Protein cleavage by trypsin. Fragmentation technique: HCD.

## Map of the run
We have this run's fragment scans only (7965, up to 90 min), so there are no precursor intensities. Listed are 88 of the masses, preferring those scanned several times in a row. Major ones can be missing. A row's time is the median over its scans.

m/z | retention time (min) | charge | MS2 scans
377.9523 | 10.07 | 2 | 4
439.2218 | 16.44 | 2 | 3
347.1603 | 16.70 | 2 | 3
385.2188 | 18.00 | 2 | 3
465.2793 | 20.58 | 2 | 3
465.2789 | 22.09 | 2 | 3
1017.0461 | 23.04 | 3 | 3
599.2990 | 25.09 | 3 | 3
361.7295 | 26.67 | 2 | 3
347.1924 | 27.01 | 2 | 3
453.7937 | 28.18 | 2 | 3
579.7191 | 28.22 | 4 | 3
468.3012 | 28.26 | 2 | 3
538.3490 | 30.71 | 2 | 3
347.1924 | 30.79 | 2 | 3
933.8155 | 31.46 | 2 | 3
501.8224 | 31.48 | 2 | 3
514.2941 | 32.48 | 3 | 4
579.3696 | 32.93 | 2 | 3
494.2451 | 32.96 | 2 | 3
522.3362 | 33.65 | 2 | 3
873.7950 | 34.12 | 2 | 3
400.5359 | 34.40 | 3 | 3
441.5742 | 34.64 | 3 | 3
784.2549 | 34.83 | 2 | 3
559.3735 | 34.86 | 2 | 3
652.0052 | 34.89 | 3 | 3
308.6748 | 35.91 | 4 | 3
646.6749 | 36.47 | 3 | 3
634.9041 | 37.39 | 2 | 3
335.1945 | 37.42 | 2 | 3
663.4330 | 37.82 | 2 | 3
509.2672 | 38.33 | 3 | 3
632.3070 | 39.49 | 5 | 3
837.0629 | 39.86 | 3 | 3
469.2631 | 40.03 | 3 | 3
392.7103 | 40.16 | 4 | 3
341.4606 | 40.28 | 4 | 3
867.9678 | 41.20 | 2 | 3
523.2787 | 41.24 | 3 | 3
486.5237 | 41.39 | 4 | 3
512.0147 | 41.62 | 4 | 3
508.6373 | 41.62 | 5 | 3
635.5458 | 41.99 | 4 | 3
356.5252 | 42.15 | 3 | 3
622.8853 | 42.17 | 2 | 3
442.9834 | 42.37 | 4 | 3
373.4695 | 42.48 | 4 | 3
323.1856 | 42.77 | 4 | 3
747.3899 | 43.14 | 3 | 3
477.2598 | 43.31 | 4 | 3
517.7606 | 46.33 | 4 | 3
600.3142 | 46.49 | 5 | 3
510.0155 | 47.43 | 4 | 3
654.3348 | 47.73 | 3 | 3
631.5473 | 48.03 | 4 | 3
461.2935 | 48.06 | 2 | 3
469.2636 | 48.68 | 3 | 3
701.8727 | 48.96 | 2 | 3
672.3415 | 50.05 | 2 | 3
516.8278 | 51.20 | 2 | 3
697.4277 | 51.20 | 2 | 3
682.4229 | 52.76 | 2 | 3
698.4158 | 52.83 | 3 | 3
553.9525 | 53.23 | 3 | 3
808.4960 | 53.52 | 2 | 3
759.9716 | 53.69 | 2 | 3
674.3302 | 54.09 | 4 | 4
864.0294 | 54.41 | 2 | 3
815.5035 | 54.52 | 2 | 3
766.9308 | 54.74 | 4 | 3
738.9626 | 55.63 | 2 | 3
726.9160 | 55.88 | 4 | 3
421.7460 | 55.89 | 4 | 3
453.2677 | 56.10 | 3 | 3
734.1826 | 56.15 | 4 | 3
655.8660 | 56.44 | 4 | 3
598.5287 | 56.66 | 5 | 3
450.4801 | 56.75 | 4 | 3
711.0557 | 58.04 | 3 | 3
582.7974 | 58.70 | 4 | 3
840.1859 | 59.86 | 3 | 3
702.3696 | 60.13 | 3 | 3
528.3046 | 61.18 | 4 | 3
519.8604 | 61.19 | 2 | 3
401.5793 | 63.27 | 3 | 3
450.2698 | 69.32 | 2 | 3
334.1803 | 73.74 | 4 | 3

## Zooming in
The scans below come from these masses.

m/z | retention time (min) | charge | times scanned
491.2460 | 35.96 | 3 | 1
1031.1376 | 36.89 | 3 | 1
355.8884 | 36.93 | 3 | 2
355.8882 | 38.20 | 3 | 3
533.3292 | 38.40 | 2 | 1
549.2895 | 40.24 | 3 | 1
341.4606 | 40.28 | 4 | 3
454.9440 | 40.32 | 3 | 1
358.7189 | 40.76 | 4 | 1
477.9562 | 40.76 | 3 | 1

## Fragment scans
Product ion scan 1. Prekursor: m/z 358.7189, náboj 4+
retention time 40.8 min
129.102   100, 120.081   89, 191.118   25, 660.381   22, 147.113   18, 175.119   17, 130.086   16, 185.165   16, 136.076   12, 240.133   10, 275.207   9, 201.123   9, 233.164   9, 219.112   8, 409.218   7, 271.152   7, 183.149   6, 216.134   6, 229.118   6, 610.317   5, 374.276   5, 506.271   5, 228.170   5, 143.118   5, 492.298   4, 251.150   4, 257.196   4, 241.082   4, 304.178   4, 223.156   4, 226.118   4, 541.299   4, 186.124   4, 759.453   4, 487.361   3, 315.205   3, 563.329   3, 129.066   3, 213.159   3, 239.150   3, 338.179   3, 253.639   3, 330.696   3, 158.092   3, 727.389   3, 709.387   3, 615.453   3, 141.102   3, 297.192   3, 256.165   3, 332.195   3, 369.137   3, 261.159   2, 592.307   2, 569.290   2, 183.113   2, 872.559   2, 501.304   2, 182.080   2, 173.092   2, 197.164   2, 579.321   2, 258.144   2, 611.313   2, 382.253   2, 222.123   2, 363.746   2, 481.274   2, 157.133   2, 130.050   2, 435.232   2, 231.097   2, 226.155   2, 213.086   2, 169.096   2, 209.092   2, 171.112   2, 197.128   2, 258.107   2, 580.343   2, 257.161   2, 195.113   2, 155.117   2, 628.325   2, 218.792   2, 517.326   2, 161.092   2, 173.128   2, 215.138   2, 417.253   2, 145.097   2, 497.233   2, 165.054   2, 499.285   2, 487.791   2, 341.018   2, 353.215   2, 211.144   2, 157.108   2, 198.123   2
Ion assignments: Imm-F = 120.081, y(1)-H2O = 129.102, y(1)-NH3 = 130.086, y(1) = 147.113, a(2) = 191.118, b(2) = 219.112, y(2)-H2O = 257.196, y(2) = 275.207, b(3) = 332.195, y(6)-NH3++ = 363.746, y(3) = 374.276, y(4) = 487.361, y(8)-H2O++ = 492.298, int(EQKI) = 499.285, y(8)++ = 501.304, y(5) = 615.453, y(7) = 872.559
Candidate sequences: {"AFLVEEQKIVKK": 0.99}

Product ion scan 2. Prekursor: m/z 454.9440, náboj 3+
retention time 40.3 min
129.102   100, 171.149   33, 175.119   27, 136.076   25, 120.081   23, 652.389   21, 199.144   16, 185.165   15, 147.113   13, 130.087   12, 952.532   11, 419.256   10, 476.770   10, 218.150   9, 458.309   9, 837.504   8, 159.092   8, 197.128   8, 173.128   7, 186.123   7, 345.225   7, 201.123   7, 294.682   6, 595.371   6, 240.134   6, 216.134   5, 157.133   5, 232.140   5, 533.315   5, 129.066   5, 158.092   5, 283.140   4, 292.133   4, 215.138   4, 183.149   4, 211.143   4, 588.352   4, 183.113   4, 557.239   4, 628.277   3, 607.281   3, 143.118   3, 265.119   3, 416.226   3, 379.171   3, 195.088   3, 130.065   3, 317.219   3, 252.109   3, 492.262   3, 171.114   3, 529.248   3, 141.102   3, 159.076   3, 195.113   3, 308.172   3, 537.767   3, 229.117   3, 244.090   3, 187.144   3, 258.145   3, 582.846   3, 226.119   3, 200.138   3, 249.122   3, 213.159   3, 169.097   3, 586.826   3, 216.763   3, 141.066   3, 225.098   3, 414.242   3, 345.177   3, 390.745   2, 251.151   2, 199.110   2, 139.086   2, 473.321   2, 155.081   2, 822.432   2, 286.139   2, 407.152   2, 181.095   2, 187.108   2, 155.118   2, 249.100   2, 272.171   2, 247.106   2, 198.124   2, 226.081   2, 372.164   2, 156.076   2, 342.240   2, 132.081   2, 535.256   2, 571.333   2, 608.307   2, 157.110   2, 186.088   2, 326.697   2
Ion assignments: y(1)-H2O = 157.110, y(1)-NH3 = 158.092, a(2) = 171.149, y(1) = 175.119, b(2) = 199.144, y(2) = 232.140, int(IDG) = 286.139, int(GHL) = 308.172, y(6)++ = 326.697, y(3) = 345.225, y(7)++ = 390.745, y(8)++ = 419.256, y(4) = 458.309, y(9)++ = 476.770, y(10)++ = 533.315, y(11)++ = 582.846, y(5) = 595.371, y(6) = 652.389, y(8) = 837.504, y(9) = 952.532
Candidate sequences: {"VVVIDGKGHLLGR": 0.99}

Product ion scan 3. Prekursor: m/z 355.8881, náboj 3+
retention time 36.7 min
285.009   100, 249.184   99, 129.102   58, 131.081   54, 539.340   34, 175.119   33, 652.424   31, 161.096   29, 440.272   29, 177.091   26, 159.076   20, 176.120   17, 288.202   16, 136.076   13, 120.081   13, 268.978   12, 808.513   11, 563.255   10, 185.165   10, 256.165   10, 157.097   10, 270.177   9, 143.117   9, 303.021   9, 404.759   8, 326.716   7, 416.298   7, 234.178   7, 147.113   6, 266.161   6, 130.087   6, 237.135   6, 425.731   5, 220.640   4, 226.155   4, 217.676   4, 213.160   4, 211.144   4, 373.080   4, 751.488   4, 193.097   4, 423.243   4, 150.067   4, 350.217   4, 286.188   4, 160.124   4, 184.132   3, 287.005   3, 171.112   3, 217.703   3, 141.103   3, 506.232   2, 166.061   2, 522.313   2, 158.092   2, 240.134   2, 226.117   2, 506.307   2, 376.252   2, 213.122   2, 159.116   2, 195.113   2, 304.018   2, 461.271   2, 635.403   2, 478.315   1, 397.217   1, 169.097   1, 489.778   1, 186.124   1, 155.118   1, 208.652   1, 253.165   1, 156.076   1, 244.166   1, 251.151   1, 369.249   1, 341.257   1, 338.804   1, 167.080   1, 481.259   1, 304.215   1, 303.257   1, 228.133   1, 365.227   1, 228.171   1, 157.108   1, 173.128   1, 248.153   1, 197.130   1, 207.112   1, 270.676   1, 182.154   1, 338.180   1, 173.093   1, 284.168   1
Ion assignments: a(2) = 131.081, y(1)-H2O = 157.108, y(1)-NH3 = 158.092, b(2) = 159.076, y(1) = 175.119, y(3)++ = 220.640, int(AVG) = 228.133, b(3)-H2O = 240.134, int(VGV) = 256.165, y(4)++ = 270.177, y(2)-NH3 = 286.188, y(5)++ = 326.716, int(IVH) = 350.217, int(VHK) = 365.227, int(VGVI) = 369.249, y(6)++ = 376.252, y(7)++ = 404.759, y(3)-NH3 = 423.243, y(3) = 440.272, int(IVHK) = 478.315, y(4)-NH3 = 522.313, y(4) = 539.340, y(5)-NH3 = 635.403, y(5) = 652.424, y(6) = 751.488, y(7) = 808.513
Candidate sequences: {"SAVGVIVHKR": 0.99}

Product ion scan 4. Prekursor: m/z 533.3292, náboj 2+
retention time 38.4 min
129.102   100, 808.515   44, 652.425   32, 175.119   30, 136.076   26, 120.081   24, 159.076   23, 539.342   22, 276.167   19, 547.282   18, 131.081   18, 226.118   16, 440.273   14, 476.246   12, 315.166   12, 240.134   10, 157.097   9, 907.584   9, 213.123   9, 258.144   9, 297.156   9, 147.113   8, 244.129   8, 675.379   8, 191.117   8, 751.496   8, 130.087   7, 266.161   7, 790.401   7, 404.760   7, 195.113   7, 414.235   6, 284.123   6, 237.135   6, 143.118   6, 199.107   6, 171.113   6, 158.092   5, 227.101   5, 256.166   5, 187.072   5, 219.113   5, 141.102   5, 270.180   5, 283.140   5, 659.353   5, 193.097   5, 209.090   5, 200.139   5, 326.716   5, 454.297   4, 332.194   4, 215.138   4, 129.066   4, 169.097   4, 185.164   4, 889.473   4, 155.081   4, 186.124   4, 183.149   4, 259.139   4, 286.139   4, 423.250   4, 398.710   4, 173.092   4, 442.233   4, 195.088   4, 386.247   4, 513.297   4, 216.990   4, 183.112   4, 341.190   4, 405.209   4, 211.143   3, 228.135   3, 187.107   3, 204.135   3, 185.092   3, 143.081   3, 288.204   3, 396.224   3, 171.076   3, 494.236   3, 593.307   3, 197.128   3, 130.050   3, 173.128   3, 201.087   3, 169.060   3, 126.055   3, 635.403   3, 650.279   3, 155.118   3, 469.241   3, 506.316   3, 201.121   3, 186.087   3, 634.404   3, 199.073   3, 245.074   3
The same neutral mass as scan 3, at another charge, but 2 min later. The peaks in common include scan 3's y(1), y(3), y(4), y(5), y(5)++, y(6), y(7) and y(7)++.
Ion assignments: a(2) = 131.081, y(1)-NH3 = 158.092, b(2) = 159.076, y(1) = 175.119, int(AVG) = 228.135, b(3)-H2O = 240.134, int(VGV) = 256.166, b(3) = 258.144, int(GVI) = 270.180, b(4)-H2O = 297.156, b(4) = 315.166, y(5)++ = 326.716, b(5)-H2O = 396.224, y(7)++ = 404.760, b(5) = 414.235, y(3)-NH3 = 423.250, y(3) = 440.273, y(8)++ = 454.297, y(4) = 539.342, y(5)-NH3 = 635.403, y(5) = 652.425, y(6) = 751.496, y(7) = 808.515, y(8) = 907.584
Candidate sequences: {"SAVGVIVHKR": 0.99}

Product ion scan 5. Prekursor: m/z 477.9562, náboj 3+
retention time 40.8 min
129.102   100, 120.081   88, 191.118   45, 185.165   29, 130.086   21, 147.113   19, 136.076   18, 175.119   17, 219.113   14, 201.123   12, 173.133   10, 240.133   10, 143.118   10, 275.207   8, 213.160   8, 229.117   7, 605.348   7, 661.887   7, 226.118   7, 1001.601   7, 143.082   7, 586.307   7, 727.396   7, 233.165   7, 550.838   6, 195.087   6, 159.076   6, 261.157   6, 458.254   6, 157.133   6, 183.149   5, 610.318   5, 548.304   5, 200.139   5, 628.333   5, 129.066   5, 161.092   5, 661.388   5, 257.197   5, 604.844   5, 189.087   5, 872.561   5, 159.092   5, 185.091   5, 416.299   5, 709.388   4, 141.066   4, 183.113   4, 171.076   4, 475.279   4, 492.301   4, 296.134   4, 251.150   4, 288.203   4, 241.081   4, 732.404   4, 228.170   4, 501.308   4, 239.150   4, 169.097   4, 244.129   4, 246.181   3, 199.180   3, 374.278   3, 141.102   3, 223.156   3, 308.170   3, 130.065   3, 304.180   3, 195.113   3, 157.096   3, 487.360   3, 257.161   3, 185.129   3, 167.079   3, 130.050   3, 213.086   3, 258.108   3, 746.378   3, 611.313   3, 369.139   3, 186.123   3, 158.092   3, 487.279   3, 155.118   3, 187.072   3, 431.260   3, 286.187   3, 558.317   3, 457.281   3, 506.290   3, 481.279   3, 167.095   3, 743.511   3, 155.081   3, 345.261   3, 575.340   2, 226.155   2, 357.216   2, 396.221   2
The same neutral mass as scan 1, in a different charge state and at about the same time. Recurring here: that scan's b(2), y(1), y(2), y(3), y(4), y(7) and y(8)++.
Ion assignments: Imm-F = 120.081, y(1)-H2O = 129.102, y(1)-NH3 = 130.086, y(1) = 147.113, a(2) = 191.118, b(2) = 219.113, y(2)-H2O = 257.197, y(2) = 275.207, y(3) = 374.278, b(4) = 431.260, y(4) = 487.360, y(8)-H2O++ = 492.301, y(8)++ = 501.308, y(9)++ = 550.838, y(6) = 743.511, y(7) = 872.561, y(8) = 1001.601
Candidate sequences: {"AFLVEEQKIVKK": 0.99}

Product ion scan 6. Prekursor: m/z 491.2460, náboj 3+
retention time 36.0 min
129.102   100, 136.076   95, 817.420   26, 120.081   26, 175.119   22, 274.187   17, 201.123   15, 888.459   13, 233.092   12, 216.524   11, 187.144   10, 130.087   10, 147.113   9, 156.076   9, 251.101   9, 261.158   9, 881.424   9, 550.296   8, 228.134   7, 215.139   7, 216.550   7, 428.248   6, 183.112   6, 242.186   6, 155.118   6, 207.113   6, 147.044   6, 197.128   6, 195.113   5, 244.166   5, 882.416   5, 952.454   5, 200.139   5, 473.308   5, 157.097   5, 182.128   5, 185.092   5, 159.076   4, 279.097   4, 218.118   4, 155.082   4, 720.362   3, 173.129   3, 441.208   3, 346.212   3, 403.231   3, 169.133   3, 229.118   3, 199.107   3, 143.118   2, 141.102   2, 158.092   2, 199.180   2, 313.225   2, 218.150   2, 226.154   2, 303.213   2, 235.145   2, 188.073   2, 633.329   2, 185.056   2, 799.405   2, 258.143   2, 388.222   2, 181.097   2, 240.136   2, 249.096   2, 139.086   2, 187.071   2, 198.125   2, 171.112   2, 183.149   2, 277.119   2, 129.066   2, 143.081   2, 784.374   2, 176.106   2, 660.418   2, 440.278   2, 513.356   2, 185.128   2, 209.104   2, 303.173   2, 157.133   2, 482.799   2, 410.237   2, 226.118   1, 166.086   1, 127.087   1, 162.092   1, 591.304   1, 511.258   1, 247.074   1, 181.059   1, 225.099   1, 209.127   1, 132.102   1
Ion assignments: Imm-F = 120.081, Imm-Y = 136.076, y(1)-NH3 = 158.092, y(1) = 175.119, a(2) = 251.101, y(2) = 274.187, b(2) = 279.097, int(IKA) = 313.225, y(3) = 403.231, int(DIKA) = 428.248, y(7)++ = 441.208, y(4) = 550.296, b(5) = 591.304, y(6)-CH4SO = 720.362, y(6) = 784.374, y(7)-CH4SO = 817.420, y(7) = 881.424, y(8)-CH4SO = 888.459, y(8) = 952.454
Candidate sequences: {"YDIKAPSM(ox)FEVR": 0.90}

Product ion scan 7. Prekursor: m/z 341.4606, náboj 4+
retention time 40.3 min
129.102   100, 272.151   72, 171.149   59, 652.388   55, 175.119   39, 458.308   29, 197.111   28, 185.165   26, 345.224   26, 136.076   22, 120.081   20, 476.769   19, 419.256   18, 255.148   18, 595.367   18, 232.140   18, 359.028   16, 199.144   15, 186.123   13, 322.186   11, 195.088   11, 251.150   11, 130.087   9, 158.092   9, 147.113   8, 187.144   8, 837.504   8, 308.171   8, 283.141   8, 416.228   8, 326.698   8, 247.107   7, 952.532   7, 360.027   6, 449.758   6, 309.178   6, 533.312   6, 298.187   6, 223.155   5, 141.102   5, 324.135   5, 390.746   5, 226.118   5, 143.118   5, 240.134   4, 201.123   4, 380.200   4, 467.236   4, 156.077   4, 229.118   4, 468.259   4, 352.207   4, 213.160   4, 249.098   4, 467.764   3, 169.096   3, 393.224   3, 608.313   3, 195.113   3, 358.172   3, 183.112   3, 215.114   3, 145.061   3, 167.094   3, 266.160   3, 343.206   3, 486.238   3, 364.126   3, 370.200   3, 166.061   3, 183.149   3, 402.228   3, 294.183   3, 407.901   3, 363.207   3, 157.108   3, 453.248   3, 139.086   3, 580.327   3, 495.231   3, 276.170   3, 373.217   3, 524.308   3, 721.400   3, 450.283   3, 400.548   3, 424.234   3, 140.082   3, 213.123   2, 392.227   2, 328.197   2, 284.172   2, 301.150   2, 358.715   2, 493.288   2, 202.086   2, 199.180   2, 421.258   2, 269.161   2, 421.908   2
The same neutral mass as scan 2, in a different charge state and at about the same time. Recurring here: that scan's y(6), y(6)++, y(7)++, y(8), y(8)++, y(9), y(9)++ and y(10)++.
Ion assignments: y(1)-H2O = 157.108, y(1)-NH3 = 158.092, a(2) = 171.149, y(1) = 175.119, b(2) = 199.144, y(2)-NH3 = 215.114, y(2) = 232.140, y(5)++ = 298.187, int(DGK) = 301.150, int(GHL) = 308.171, y(6)++ = 326.698, y(3)-NH3 = 328.197, y(3) = 345.224, int(DGKG) = 358.172, y(7)++ = 390.746, y(8)++ = 419.256, int(GHLL) = 421.258, y(4) = 458.308, y(9)-H2O++ = 467.764, y(9)-NH3++ = 468.259, y(9)++ = 476.769, y(10)-H2O++ = 524.308, y(10)++ = 533.312, y(5) = 595.367, y(6) = 652.388, y(8) = 837.504, y(9) = 952.532
Candidate sequences: {"VVVIDGKGHLLGR": 0.99}

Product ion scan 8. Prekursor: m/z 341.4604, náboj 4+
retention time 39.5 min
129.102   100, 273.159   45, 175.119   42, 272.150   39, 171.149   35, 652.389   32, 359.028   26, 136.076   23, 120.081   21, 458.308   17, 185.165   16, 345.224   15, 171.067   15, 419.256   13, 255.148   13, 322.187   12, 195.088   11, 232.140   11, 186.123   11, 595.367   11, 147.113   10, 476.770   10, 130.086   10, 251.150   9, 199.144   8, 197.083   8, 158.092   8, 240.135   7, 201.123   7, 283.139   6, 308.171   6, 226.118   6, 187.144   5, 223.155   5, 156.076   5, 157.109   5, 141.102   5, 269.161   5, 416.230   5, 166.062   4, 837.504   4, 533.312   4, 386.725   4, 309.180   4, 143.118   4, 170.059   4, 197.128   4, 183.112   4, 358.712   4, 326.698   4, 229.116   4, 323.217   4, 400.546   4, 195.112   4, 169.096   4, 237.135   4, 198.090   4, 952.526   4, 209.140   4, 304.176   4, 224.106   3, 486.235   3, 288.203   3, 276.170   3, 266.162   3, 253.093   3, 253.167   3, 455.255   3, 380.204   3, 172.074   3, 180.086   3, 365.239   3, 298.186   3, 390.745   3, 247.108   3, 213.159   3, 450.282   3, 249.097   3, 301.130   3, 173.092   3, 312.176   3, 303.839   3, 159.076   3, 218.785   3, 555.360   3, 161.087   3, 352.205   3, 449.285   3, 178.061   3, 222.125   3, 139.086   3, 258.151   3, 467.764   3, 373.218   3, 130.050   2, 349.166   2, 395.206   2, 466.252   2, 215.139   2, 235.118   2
The same precursor as scan 7. Shared peaks include that scan's y(6), y(6)++, y(7)++, y(8), y(8)++, y(9), y(9)++ and y(10)++.
Ion assignments: y(1)-H2O = 157.109, y(1)-NH3 = 158.092, a(2) = 171.149, y(1) = 175.119, b(2) = 199.144, y(2) = 232.140, y(5)++ = 298.186, int(GHL) = 308.171, y(6)++ = 326.698, y(3) = 345.224, int(GKGH) = 380.204, y(7)++ = 390.745, y(8)++ = 419.256, y(4) = 458.308, y(9)-H2O++ = 467.764, y(9)++ = 476.770, y(10)++ = 533.312, y(5) = 595.367, y(6) = 652.389, y(8) = 837.504, y(9) = 952.526
Candidate sequences: {"VVVIDGKGHLLGR": 0.99}

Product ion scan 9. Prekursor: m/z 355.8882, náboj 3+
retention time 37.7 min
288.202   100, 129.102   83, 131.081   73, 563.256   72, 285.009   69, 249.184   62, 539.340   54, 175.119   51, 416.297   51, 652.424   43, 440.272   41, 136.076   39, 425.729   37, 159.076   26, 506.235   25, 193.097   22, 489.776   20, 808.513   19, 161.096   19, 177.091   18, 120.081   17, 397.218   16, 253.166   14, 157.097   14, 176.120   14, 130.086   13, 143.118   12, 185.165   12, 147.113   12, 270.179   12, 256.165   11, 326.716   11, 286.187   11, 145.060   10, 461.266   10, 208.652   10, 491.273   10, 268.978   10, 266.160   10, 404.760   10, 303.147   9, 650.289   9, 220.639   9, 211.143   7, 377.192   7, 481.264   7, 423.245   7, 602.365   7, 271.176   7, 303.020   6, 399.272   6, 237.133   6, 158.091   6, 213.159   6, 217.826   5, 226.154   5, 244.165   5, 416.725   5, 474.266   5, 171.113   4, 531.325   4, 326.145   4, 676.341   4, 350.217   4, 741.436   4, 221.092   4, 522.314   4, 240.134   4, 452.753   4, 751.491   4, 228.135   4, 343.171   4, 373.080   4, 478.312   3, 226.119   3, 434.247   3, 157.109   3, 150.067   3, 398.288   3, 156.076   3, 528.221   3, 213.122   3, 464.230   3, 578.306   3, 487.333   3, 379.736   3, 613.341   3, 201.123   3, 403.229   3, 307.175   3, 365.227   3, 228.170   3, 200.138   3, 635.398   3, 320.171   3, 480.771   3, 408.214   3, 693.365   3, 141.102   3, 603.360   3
The same precursor as scan 3. Recurring here: that scan's y(3), y(3)++, y(4), y(5), y(5)++, y(6), y(7) and y(7)++.
Ion assignments: a(2) = 131.081, y(1)-H2O = 157.109, y(1)-NH3 = 158.091, b(2) = 159.076, y(1) = 175.119, y(1) isotope = 176.120, y(3)++ = 220.639, int(AVG) = 228.135, b(3)-H2O = 240.134, int(VGV) = 256.165, int(GVI) = 270.179, y(2)-NH3 = 286.187, y(5)++ = 326.716, prec-NH3+++ = 350.217, int(VHK) = 365.227, y(7)++ = 404.760, y(3)-NH3 = 423.245, y(3) = 440.272, int(IVHK) = 478.312, y(4)-NH3 = 522.314, y(4) = 539.340, y(5)-NH3 = 635.398, y(5) = 652.424, y(6) = 751.491, y(7) = 808.513
Candidate sequences: {"SAVGVIVHKR": 0.99}
Likely co-fragmented peptide: SGYRADLRK/3 at m/z 355.86, with b(2) = 145.060, y(1) = 147.113, y(3) = 416.297, y(4) = 531.325, y(5) = 602.365, b(6) = 650.289

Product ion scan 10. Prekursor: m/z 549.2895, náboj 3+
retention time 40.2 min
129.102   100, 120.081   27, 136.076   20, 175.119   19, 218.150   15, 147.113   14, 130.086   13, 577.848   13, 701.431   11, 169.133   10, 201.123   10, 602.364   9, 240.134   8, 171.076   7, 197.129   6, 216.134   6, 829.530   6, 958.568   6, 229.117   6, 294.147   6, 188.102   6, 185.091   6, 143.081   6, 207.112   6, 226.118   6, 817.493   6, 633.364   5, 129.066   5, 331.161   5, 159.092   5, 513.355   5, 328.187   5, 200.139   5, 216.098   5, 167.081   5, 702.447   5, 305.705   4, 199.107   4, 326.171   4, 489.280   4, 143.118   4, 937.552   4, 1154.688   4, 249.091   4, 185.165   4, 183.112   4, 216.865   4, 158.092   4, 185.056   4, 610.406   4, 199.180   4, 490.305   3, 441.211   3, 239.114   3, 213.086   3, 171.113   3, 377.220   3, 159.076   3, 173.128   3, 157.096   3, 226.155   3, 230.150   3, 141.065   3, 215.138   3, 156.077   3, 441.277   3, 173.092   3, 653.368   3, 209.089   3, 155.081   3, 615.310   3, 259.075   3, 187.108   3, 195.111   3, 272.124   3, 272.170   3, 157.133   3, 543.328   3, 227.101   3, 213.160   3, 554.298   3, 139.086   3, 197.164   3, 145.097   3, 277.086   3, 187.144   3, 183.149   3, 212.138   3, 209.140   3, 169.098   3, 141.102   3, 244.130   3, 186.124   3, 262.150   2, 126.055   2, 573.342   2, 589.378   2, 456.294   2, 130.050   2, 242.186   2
Ion assignments: y(1)-H2O = 129.102, y(1)-NH3 = 130.086, y(1) = 147.113, a(2) = 188.102, y(2)-H2O = 200.139, y(2)-NH3 = 201.123, b(2) = 216.098, y(2) = 218.150, int(EPV) = 326.171, y(4) = 489.280, y(10)++ = 577.848, y(5) = 602.364, y(11)-H2O++ = 633.364, y(6) = 701.431, y(7) = 829.530, y(8) = 958.568, y(10) = 1154.688
Candidate sequences: {"NTM(ox)EPVEKVLRDAK": 0.99}

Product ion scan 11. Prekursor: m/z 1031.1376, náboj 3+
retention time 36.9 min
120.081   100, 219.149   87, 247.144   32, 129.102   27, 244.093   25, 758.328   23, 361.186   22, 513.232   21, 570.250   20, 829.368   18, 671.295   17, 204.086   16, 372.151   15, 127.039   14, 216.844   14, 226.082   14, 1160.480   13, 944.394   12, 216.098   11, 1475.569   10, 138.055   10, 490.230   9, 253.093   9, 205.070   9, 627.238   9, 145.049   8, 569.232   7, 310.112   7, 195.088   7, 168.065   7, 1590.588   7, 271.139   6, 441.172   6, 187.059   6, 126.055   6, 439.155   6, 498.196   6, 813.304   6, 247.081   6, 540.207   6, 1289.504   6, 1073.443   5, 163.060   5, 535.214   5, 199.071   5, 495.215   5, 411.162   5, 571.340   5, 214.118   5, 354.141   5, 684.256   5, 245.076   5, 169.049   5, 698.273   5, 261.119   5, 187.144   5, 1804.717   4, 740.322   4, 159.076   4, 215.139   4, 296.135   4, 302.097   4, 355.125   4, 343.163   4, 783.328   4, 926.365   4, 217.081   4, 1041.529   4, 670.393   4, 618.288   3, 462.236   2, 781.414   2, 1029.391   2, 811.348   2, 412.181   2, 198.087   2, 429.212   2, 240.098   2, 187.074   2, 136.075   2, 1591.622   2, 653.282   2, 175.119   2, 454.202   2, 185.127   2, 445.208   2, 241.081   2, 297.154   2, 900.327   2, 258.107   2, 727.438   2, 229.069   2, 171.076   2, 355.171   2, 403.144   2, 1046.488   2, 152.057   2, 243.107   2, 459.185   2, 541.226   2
Ion assignments: Imm-F = 120.081, int(SA) = 159.076, int(IT-CO) = 187.144, int(GH) = 195.088, int(QS-H2O) = 198.087, int(ES-H2O) = 199.071, int(VN) = 214.118, int(IT) = 215.139, int(QS) = 216.098, int(ES) = 217.081, a(2) = 219.149, int(NE-H2O) = 226.082, int(EQ-H2O) = 240.098, int(ANG) = 243.107, int(NE) = 244.093, int(ED) = 245.076, b(2) = 247.144, int(HD) = 253.093, int(EQ) = 258.107, int(NGV) = 271.139, int(TGH) = 296.135, int(DGE) = 302.097, int(GHD) = 310.112, int(NEQ-H2O) = 354.141, b(3) = 361.186, int(NEQ) = 372.151, int(GEES) = 403.144, int(TGHD) = 411.162, int(GHDE) = 439.155, int(NEQS) = 459.185, a(4) = 462.236, b(4) = 490.230, y(4)-H2O = 495.215, y(4) = 513.232, y(5) = 570.250, b(5) = 618.288, y(6)-H2O = 653.282, y(6) = 671.295, y(7)-H2O = 740.322, y(7) = 758.328, y(8)-H2O = 811.348, y(8) = 829.368, y(9) = 944.394, b(10) = 1046.488, y(10) = 1073.443, y(11) = 1160.480, y(12) = 1289.504, y(14) = 1475.569, y(15) = 1590.588, y(17) = 1804.717
Candidate sequences: {"FVNEQSANGVKITLDGEESEDASTGHDEL": 0.99}

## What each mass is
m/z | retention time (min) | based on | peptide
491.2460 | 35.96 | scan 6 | YDIKAPSM(ox)FEVR
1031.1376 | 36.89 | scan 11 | FVNEQSANGVKITLDGEESEDASTGHDEL
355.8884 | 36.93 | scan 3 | SAVGVIVHKR
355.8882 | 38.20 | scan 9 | SAVGVIVHKR
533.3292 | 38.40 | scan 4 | SAVGVIVHKR
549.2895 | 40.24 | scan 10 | NTM(ox)EPVEKVLRDAK
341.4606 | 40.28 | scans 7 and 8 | VVVIDGKGHLLGR
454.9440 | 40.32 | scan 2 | VVVIDGKGHLLGR
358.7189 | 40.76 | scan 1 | AFLVEEQKIVKK
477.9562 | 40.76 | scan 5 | AFLVEEQKIVKK